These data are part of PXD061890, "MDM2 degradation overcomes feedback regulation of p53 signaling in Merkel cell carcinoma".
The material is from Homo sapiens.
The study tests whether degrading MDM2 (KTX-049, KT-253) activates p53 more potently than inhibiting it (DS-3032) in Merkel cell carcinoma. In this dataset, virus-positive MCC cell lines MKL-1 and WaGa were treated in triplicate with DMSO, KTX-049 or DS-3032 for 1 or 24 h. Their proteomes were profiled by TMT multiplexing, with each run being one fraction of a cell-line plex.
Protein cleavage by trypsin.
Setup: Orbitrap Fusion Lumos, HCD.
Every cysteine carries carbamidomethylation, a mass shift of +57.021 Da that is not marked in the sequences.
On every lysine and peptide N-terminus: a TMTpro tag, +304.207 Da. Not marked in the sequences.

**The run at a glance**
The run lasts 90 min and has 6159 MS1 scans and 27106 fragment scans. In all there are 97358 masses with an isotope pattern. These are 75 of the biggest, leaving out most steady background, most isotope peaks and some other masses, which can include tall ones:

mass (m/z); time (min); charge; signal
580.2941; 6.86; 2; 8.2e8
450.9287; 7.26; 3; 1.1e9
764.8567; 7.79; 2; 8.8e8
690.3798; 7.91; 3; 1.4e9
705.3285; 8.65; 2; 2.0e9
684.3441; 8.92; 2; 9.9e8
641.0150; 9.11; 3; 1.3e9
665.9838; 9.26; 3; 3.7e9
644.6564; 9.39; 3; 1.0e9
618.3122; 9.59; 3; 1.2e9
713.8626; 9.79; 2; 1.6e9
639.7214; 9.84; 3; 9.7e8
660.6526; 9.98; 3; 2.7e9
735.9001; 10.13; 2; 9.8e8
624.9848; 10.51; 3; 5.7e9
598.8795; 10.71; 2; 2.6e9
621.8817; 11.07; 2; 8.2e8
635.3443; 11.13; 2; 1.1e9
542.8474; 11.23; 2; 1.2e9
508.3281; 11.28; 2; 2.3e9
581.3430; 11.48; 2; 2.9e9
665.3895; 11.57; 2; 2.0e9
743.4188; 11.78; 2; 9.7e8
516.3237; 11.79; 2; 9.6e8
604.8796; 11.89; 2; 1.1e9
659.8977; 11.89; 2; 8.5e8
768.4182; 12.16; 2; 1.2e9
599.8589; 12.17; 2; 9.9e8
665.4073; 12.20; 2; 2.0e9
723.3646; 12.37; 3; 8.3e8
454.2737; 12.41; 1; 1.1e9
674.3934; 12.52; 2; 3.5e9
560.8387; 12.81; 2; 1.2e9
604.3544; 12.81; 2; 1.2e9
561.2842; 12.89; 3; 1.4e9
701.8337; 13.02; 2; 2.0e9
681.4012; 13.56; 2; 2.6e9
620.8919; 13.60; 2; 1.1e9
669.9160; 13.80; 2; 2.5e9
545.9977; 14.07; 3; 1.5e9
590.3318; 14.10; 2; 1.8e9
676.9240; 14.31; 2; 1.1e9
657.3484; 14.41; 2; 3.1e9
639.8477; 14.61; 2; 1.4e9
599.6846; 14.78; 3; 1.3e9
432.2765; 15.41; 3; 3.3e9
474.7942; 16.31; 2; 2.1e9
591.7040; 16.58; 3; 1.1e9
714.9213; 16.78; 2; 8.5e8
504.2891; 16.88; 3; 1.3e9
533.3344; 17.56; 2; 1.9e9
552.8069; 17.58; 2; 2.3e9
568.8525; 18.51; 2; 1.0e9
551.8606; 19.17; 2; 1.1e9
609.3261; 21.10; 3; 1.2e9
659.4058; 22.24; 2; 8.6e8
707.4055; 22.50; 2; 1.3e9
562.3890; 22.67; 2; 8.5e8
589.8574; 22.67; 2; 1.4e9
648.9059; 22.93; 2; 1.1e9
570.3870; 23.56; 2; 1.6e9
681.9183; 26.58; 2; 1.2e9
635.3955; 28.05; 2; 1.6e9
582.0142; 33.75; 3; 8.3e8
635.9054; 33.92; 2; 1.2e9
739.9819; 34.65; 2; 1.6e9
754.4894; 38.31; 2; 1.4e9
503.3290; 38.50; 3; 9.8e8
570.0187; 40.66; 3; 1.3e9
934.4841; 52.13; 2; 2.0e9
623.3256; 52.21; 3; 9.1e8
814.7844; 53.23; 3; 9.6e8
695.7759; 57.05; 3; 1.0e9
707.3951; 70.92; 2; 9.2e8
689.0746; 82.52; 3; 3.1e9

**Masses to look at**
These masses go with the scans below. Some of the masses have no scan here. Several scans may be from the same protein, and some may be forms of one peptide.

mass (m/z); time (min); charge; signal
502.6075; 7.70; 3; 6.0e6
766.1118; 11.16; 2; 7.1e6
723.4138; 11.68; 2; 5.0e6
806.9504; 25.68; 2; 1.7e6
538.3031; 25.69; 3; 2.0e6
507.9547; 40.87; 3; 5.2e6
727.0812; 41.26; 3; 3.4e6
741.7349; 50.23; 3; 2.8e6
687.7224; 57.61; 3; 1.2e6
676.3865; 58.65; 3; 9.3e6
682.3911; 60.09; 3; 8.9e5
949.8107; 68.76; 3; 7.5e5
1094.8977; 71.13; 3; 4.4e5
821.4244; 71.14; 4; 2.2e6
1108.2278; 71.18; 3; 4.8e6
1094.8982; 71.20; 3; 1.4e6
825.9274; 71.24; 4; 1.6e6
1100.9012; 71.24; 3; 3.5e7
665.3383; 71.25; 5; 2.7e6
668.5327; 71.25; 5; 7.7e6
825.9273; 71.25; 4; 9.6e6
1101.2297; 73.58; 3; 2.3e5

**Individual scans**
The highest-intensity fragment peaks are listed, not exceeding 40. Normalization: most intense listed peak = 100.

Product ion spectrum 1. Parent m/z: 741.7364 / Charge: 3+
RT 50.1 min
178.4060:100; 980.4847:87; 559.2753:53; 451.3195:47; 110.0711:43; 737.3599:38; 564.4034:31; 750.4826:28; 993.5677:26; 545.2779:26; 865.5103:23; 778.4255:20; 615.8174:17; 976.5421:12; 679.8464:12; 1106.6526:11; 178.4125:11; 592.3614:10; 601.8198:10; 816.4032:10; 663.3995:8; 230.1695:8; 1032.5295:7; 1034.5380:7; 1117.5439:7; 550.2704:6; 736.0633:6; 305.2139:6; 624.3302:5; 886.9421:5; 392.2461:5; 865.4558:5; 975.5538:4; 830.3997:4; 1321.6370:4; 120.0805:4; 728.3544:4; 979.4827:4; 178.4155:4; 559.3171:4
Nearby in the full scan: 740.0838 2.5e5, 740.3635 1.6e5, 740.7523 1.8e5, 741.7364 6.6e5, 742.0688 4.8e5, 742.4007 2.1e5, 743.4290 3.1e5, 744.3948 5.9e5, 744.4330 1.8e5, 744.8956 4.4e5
Possible identities: {"SSLADSDHLQDWLK": "99%"}
Ion assignments: y1+ 451.3195; y2+ 564.4034; y3+ 750.4826; y4+ 865.5103; y5+ 993.5677; y6+ 1106.6526; b1+ 392.2461; b3+ 592.3614; b4+ 663.3995; b5+ 778.4255; b6+ 865.4558; b7+ 980.4847; b8+ 1117.5439; b8++ 559.2753; b9++ 615.8174; b10++ 679.8464; b11++ 737.3599; b12++ 830.3997; b13++ 886.9421; y5-H2O+ 975.5538; y5-NH3+ 976.5421; b8-H2O++ 550.2704; b11-H2O++ 728.3544; p-NH3+++ 736.0633; Imm-H 110.0711; whole tag 305.2139

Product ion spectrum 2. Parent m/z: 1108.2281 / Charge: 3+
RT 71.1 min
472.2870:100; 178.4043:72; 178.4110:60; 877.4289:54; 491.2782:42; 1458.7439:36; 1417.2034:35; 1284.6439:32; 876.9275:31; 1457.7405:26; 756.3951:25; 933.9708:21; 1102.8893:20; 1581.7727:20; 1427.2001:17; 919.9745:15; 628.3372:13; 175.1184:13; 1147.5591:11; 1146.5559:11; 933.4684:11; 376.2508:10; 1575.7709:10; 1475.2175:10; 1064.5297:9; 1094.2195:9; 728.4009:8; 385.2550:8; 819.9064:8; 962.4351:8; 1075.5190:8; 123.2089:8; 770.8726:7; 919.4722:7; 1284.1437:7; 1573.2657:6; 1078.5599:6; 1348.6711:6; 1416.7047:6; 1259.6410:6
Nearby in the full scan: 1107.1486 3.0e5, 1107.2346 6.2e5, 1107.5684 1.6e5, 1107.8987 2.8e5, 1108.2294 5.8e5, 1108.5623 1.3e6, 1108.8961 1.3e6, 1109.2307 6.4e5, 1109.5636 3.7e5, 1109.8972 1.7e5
Possible identities: {"ADHQPLTEASYVNLPTIALCNTDSPLR, carrying a sodium ion in place of a proton (+21.982 Da) at an undetermined site": "90%"}
Ion assignments: y1+ 175.1184; y3+ 385.2550; y4+ 472.2870; y8+ 962.4351; y9+ 1075.5190; y10+ 1146.5559; y11+ 1259.6410; y13+ 1457.7405; y23++ 1284.1437; y25++ 1416.7047; b1+ 376.2508; b2+ 491.2782; b3+ 628.3372; b4+ 756.3951; b12++ 819.9064; b13++ 876.9275; b14++ 933.4684; a4+ 728.4009; b13++ isotope 877.4289; b14++ isotope 933.9708; y10+ isotope 1147.5591; y13+ isotope 1458.7439

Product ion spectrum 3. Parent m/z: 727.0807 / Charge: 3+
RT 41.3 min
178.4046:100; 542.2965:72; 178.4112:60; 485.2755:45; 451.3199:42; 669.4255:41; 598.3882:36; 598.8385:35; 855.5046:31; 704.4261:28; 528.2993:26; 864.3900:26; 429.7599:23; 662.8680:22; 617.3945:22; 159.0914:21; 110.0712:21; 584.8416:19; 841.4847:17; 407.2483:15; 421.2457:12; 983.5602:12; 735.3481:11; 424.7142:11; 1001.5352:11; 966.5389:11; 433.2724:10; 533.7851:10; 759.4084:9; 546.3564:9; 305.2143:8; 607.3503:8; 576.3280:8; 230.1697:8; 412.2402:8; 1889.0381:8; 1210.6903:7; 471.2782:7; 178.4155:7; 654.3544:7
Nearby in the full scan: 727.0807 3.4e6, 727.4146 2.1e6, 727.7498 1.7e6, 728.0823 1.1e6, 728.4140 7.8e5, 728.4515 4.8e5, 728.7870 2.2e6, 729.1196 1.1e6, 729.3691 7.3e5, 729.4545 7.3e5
Possible identities: {"QLASHQNIQWAFK": "99%"}
Ion assignments: y1+ 451.3199; y2+ 598.3882; y3+ 669.4255; y4+ 855.5046; y5+ 983.5602; y7+ 1210.6903; b1+ 433.2724; b2+ 546.3564; b3+ 617.3945; b4+ 704.4261; b5+ 841.4847; b5++ 421.2457; b6++ 485.2755; b7++ 542.2965; b8++ 598.8385; b9++ 662.8680; y5-NH3+ 966.5389; b5-H2O++ 412.2402; b7-NH3++ 533.7851; b9-NH3++ 654.3544; Imm-H 110.0712; Imm-W 159.0914; whole tag 305.2143

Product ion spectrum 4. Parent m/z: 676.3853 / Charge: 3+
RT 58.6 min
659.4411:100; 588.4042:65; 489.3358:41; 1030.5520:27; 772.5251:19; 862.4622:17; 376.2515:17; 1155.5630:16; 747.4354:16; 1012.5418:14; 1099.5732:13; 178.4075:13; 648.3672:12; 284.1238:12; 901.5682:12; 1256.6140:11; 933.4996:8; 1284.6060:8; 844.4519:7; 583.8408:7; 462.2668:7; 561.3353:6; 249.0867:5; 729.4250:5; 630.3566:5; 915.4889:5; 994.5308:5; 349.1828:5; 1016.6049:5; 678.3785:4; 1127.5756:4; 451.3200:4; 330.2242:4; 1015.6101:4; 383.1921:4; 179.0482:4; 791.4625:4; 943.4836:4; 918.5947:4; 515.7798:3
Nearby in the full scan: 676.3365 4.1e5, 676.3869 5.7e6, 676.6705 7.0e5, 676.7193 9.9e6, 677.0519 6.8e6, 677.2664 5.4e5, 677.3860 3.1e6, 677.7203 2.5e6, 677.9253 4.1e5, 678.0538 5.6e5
Possible identities: unidentified

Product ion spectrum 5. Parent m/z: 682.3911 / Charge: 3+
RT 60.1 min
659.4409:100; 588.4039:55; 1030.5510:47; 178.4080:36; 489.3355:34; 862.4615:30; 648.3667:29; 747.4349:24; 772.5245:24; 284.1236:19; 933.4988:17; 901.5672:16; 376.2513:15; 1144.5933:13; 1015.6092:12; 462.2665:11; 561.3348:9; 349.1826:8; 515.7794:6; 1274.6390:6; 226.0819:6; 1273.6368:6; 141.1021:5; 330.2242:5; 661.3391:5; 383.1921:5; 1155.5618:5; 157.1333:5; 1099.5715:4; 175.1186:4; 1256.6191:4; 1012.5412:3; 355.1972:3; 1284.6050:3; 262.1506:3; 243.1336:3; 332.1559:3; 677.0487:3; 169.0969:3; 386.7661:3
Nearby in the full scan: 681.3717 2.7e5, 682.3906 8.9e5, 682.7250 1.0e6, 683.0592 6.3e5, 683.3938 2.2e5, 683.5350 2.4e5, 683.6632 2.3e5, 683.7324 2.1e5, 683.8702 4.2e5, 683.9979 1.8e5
Possible identities: {"AIVAIENPADVSVISSR": "99%"}
Ion assignments: y1+ 175.1186; y2+ 262.1506; y3+ 349.1826; y4+ 462.2665; y5+ 561.3348; y6+ 648.3667; y7+ 747.4349; y8+ 862.4615; y9+ 933.4988; y10+ 1030.5510; y10++ 515.7794; y11+ 1144.5933; y12+ 1273.6368; b1+ 376.2513; b2+ 489.3355; b3+ 588.4039; b4+ 659.4409; b5+ 772.5245; b6+ 901.5672; b7+ 1015.6092; y3-NH3+ 332.1559; y10-H2O+ 1012.5412; y12-NH3+ 1256.6191; internal-PA-CO 141.1021; internal-PA 169.0969; internal-IE 243.1336; internal-PAD 284.1236; internal-PADV 383.1921; y12+ isotope 1274.6390

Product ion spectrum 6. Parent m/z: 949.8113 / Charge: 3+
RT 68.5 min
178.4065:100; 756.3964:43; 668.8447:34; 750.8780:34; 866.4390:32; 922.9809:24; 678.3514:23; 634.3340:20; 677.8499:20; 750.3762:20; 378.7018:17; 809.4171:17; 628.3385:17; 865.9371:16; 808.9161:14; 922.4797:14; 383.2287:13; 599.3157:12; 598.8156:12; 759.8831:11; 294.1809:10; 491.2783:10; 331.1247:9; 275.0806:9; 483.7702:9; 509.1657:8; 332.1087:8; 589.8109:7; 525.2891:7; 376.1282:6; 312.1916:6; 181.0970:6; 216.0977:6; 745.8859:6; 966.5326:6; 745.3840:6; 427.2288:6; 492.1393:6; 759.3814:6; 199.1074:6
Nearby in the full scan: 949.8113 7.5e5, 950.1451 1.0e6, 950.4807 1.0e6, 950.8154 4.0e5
Against scan 2, the neutral mass is about 475.25 Da lighter. The peaks in common include scan 2's b2+, b3+ and b4+.
Possible identities: {"ADHQPLTEASYVNLPTIALCNTD": "99%"}
Ion assignments: y4+ 509.1657; b2+ 491.2783; b3+ 628.3385; b4+ 756.3964; b4++ 378.7018; b5++ 427.2288; b6+ 966.5326; b6++ 483.7702; b8++ 598.8156; b9++ 634.3340; b10++ 677.8499; b11++ 759.3814; b12++ 808.9161; b13++ 865.9371; b14++ 922.4797; y3-H2O+ 331.1247; y3-NH3+ 332.1087; y4-NH3+ 492.1393; b7-H2O++ 525.2891; b8-H2O++ 589.8109; b10-H2O++ 668.8447; b11-H2O++ 750.3762; internal-PT-H2O 181.0970; internal-PT 199.1074; internal-NT 216.0977; internal-CN 275.0806; internal-PLT-H2O 294.1809; internal-PLT 312.1916; internal-CNT 376.1282; internal-PTIA 383.2287; b8++ isotope 599.3157; b10++ isotope 678.3514; b11-H2O++ isotope 750.8780; b12++ isotope 809.4171; b13++ isotope 866.4390; b14++ isotope 922.9809

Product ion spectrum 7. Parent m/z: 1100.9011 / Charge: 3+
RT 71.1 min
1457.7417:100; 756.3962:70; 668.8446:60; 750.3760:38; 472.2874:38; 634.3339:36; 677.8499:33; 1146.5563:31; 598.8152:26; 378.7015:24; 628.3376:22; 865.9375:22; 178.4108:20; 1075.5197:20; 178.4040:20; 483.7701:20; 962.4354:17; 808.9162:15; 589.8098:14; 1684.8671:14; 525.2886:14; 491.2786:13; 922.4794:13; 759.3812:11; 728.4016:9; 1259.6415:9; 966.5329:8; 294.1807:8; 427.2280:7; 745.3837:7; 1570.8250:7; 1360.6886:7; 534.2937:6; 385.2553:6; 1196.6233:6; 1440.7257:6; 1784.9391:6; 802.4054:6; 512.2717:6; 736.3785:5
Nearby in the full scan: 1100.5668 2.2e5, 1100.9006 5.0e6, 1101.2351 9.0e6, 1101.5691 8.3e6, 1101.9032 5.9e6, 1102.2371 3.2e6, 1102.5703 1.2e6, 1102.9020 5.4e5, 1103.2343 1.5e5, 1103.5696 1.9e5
Relative to scan 2, the neutral mass is about 21.98 Da lighter. Shared peaks include scan 2's b4+, y3+, y4+, y8+, y9+, y10+, y11+ and y13+. Shifted by that mass, divided by the ion's charge: that scan's b12++ to 808.9162, b13++ to 865.9375, b14++ to 922.4794.
Possible identities: {"ADHQPLTEASYVNLPTIALCNTDSPLR": "99%"}
Ion assignments: y3+ 385.2553; y4+ 472.2874; y7+ 802.4054; y8+ 962.4354; y9+ 1075.5197; y10+ 1146.5563; y11+ 1259.6415; y12+ 1360.6886; y13+ 1457.7417; y14+ 1570.8250; y15+ 1684.8671; b2+ 491.2786; b3+ 628.3376; b4+ 756.3962; b4++ 378.7015; b5++ 427.2280; b6+ 966.5329; b6++ 483.7701; b7++ 534.2937; b8+ 1196.6233; b8++ 598.8152; b9++ 634.3339; b10++ 677.8499; b11++ 759.3812; b12++ 808.9162; b13++ 865.9375; b14++ 922.4794; y13-NH3+ 1440.7257; b7-H2O++ 525.2886; b8-H2O++ 589.8098; b10-H2O++ 668.8446; b11-H2O++ 750.3760; a4+ 728.4016; internal-PLTEA 512.2717

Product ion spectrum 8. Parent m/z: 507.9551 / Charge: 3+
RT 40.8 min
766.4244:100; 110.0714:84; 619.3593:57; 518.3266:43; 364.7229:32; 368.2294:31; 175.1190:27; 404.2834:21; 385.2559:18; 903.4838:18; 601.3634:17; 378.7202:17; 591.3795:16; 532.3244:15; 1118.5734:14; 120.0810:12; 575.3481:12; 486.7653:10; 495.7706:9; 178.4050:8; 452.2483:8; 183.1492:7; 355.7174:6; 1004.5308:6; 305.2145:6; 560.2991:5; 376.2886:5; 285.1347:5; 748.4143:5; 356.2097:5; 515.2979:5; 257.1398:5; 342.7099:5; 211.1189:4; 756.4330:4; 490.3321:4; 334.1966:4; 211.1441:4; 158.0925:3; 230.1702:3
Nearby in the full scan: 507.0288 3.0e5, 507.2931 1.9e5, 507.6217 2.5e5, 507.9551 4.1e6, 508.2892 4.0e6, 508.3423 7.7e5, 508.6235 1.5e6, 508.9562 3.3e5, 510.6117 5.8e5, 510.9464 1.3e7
Possible identities: {"VNTHFSFPLR": "99%"}
Ion assignments: y1+ 175.1190; y3+ 385.2559; y4+ 532.3244; y5+ 619.3593; y6+ 766.4244; y8+ 1004.5308; y9+ 1118.5734; b1+ 404.2834; b2+ 518.3266; b4+ 756.4330; b4++ 378.7202; b6++ 495.7706; y1-NH3+ 158.0925; y3-NH3+ 368.2294; y4-NH3+ 515.2979; y6-H2O+ 748.4143; b3-H2O+ 601.3634; b6-H2O++ 486.7653; b7-H2O++ 560.2991; a1+ 376.2886; a2+ 490.3321; a3+ 591.3795; internal-PL-CO 183.1492; internal-PL 211.1441; internal-HF-CO 257.1398; internal-HF 285.1347; Imm-H 110.0714; Imm-F 120.0810; whole tag 305.2145

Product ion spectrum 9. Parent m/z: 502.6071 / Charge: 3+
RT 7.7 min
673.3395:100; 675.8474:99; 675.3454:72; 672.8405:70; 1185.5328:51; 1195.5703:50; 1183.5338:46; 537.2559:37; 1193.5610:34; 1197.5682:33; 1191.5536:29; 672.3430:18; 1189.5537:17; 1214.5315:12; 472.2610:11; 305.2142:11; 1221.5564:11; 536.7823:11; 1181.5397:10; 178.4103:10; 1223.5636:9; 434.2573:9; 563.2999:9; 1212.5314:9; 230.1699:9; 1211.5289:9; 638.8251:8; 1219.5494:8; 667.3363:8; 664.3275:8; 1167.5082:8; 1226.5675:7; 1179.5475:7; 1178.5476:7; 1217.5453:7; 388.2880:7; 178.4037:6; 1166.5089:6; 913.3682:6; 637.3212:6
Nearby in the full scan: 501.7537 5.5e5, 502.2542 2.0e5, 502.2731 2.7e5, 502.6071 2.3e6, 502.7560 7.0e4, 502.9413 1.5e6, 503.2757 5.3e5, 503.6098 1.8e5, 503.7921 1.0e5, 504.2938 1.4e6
Possible identities: unassigned

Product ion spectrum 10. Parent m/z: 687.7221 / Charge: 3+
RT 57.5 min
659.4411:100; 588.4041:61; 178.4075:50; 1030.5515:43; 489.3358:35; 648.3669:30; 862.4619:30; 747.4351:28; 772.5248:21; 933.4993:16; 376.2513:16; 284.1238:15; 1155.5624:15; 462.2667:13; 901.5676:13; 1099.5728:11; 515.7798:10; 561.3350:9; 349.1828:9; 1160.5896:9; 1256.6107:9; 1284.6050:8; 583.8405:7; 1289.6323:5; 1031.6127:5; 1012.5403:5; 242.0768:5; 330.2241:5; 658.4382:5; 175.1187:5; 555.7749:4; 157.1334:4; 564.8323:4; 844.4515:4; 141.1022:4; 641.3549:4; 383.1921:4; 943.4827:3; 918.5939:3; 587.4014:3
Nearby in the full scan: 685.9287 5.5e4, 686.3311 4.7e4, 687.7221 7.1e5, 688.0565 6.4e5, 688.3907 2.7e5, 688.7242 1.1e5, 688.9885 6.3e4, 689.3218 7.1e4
Possible identities: unassigned

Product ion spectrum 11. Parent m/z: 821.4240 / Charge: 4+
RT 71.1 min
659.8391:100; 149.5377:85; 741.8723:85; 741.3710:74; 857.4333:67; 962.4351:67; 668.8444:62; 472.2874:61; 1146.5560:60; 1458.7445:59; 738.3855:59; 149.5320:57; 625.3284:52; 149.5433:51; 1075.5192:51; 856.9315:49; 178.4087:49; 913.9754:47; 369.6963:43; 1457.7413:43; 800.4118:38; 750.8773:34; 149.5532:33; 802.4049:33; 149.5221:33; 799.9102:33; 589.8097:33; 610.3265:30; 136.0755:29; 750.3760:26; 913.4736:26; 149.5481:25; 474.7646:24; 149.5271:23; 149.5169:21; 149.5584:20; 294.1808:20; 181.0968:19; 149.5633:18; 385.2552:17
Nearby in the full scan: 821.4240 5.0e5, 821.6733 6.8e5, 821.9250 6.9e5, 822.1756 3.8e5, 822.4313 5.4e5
Relative to scan 7, the neutral mass is about 18.01 Da lighter. The peaks in common include scan 7's y3+, y4+, y7+, y8+, y9+, y10+ and y13+. Moved by the same mass, divided by the ion's charge: scan 7's b3+ to 610.3265, b4+ to 738.3855, b4++ to 369.6963, b6++ to 474.7646, b8++ to 589.8097.
Possible identities: {"AD(-h2o)HQPLTEASYVNLPTIALCNTDSPLR": "85%"}
Ion assignments: y3+ 385.2552; y4+ 472.2874; y7+ 802.4049; y8+ 962.4351; y9+ 1075.5192; y10+ 1146.5560; y13+ 1457.7413; b3+ 610.3265; b4+ 738.3855; b4++ 369.6963; b6++ 474.7646; b8++ 589.8097; b9++ 625.3284; b10++ 668.8444; b11++ 750.3760; b12++ 799.9102; b13++ 856.9315; b14++ 913.4736; b10-H2O++ 659.8391; b11-H2O++ 741.3710; Imm-Y 136.0755; b11-H2O++ isotope 741.8723; b11++ isotope 750.8773; b12++ isotope 800.4118; b13++ isotope 857.4333; b14++ isotope 913.9754; y13+ isotope 1458.7445

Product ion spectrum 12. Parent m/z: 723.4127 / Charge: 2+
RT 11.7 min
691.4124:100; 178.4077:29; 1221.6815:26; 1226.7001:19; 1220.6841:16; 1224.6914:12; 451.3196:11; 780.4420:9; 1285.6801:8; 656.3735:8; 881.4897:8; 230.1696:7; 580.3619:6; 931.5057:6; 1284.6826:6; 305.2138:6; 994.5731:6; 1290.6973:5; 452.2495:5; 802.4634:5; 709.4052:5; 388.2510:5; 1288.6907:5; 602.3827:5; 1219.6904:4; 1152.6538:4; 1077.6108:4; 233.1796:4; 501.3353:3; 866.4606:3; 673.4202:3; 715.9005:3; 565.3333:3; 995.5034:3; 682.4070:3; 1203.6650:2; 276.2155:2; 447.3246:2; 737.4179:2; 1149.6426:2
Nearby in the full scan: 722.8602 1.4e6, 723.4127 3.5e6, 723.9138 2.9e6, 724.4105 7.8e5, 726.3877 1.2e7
Possible identities: {"M(ox)LTAEEK": "99%"}
Ion assignments: y1+ 451.3196; y2+ 580.3619; y3+ 709.4052; y4+ 780.4420; y5+ 881.4897; y6+ 994.5731; b1+ 452.2495; b2+ 565.3333; b4+ 737.4179; b5+ 866.4606; b6+ 995.5034; b2-CH4SO+ 501.3353; b3-CH4SO+ 602.3827; b4-CH4SO+ 673.4202; b5-CH4SO+ 802.4634; b6-CH4SO+ 931.5057; p-CH4SO++ 691.4124; whole tag 305.2138

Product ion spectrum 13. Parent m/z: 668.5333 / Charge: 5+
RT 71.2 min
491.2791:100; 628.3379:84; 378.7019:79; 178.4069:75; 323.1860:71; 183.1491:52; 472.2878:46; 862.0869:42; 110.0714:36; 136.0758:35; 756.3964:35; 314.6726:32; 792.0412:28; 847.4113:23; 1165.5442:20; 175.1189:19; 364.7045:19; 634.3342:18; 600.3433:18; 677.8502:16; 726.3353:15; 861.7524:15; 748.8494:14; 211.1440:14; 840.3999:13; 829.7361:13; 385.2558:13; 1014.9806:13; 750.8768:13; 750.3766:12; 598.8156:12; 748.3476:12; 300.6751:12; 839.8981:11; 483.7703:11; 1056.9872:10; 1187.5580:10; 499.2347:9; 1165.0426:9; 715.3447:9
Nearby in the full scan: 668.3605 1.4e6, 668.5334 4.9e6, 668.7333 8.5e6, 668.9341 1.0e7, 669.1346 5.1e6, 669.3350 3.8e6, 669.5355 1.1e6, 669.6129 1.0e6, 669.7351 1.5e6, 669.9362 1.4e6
Possible identities: {"ADHQPLTEASYVNLPTIALCNTDSPLR + a calcium ion in place of two protons (+37.947 Da) (site open)": "40%"}
Ion assignments: y1+ 175.1189; y3+ 385.2558; y4+ 472.2878; y13++ 748.3476; b2+ 491.2791; b3+ 628.3379; b3++ 314.6726; b4+ 756.3964; b4++ 378.7019; b6++ 483.7703; b8++ 598.8156; b9++ 634.3342; b10++ 677.8502; b11-H2O++ 750.3766; a3+ 600.3433; internal-PL-CO 183.1491; internal-PL 211.1440; Imm-H 110.0714; Imm-Y 136.0758; y13++ isotope 748.8494; b11-H2O++ isotope 750.8768

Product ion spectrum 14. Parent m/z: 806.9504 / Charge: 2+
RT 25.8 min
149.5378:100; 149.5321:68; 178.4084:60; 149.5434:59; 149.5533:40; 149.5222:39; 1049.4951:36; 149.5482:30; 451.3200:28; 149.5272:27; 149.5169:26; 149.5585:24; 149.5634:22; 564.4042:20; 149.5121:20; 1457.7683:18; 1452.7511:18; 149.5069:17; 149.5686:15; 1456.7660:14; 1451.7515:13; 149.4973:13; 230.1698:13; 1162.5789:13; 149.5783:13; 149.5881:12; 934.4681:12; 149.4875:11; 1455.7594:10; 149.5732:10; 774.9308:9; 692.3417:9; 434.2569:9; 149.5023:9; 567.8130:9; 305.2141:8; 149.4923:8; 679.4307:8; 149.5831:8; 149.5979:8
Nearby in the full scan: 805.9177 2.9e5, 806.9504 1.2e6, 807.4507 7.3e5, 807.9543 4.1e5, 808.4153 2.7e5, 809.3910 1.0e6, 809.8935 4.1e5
Possible identities: {"EEELEDIK": "99%"}
Ion assignments: y1+ 451.3200; y2+ 564.4042; y3+ 679.4307; b1+ 434.2569; b3+ 692.3417; b5+ 934.4681; b6+ 1049.4951; b7+ 1162.5789; whole tag 305.2141

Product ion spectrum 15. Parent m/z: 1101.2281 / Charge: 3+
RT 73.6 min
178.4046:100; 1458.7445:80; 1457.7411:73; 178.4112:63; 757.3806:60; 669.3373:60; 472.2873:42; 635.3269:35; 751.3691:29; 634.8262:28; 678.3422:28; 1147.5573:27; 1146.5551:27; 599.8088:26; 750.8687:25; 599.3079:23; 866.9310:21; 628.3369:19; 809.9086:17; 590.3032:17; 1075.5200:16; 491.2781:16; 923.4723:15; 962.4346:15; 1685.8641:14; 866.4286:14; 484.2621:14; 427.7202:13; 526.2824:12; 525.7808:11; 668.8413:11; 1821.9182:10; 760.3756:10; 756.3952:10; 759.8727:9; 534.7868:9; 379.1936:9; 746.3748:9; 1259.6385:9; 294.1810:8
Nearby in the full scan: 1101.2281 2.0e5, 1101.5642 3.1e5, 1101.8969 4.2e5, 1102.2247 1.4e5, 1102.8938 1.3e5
Relative to scan 7, the neutral mass is about 0.98 Da heavier. Recurring here: that scan's b2+, b3+, y4+, y8+, y9+, y10+, y11+ and y13+. Moved by the same mass, divided by the ion's charge: that scan's b4+ to 757.3806, b4++ to 379.1936, b5++ to 427.7202, b6++ to 484.2621, b7++ to 534.7868.
Possible identities: {"ADHQ(deam)PLTEASYVNLPTIALCNTDSPLR": "99%"}
Ion assignments: y4+ 472.2873; y8+ 962.4346; y9+ 1075.5200; y10+ 1146.5551; y11+ 1259.6385; y13+ 1457.7411; b2+ 491.2781; b3+ 628.3369; b4+ 757.3806; b4++ 379.1936; b5++ 427.7202; b6++ 484.2621; b7++ 534.7868; b8++ 599.3079; b9++ 634.8262; b10++ 678.3422; b11++ 759.8727; b13++ 866.4286; b7-H2O++ 525.7808; b8-H2O++ 590.3032; b10-H2O++ 669.3373; b11-H2O++ 750.8687; b7-H2O++ isotope 526.2824; b8++ isotope 599.8088; b9++ isotope 635.3269; b11-H2O++ isotope 751.3691; b11++ isotope 760.3756; b13++ isotope 866.9310; y10+ isotope 1147.5573; y13+ isotope 1458.7445

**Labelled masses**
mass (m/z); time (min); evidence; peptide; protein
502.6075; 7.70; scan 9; unknown; -
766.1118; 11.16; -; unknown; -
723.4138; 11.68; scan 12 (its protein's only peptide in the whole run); M(ox)LTAEEK; HBB of Bos taurus (or a close relative), a contaminant (rests on one peptide)
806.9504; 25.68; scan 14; EEELEDIK; USP34
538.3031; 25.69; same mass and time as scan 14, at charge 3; EEELEDIK; USP34
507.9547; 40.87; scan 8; VNTHFSFPLR; USP34
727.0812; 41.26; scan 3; QLASHQNIQWAFK; USP34
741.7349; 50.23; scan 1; SSLADSDHLQDWLK; USP34
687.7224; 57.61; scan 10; unknown; -
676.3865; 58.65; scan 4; unknown; -
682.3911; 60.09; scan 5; AIVAIENPADVSVISSR; RPSA (or a close relative)
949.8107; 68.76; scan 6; ADHQPLTEASYVNLPTIALCNTD; RPSA (or a close relative)
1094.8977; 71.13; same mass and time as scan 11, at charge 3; AD(-h2o)HQPLTEASYVNLPTIALCNTDSPLR; RPSA (or a close relative)
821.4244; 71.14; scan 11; AD(-h2o)HQPLTEASYVNLPTIALCNTDSPLR; RPSA (or a close relative)
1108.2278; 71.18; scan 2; ADHQPLTEASYVNLPTIALCNTDSPLR and a sodium ion in place of a proton (+21.982 Da), position not fixed by the fragments; RPSA (or a close relative)
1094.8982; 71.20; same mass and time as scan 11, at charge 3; AD(-h2o)HQPLTEASYVNLPTIALCNTDSPLR; RPSA (or a close relative)
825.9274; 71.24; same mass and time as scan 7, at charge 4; ADHQPLTEASYVNLPTIALCNTDSPLR; RPSA (or a close relative)
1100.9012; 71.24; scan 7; ADHQPLTEASYVNLPTIALCNTDSPLR; RPSA (or a close relative)
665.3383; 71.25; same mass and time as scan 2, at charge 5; ADHQPLTEASYVNLPTIALCNTDSPLR and a sodium ion in place of a proton (+21.982 Da), position not fixed by the fragments; RPSA (or a close relative)
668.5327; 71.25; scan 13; ADHQPLTEASYVNLPTIALCNTDSPLR, carrying a calcium ion in place of two protons (+37.947 Da) at an undetermined site (only a guess); RPSA (or a close relative), if the peptide is right
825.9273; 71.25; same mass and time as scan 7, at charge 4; ADHQPLTEASYVNLPTIALCNTDSPLR; RPSA (or a close relative)
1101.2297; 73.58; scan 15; ADHQ(deam)PLTEASYVNLPTIALCNTDSPLR; RPSA (or a close relative)

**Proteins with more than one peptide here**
- Scans 1, 3, 8 and 14: 4 peptides of Ubiquitin carboxyl-terminal hydrolase 34 (USP34, Q70CQ2). These scans cover residues 1645-1658, 2103-2112, 2871-2883 and 2915-2922 of its 3546 residues.
- Scans 2, 5, 6, 7, 11 and 15: 3 peptides of Small ribosomal subunit protein uS2 (RPSA, P08865). These scans cover residues 64-80 and 129-155 of its 295 residues. Each could also come from a close relative. Scan 13 may belong here too.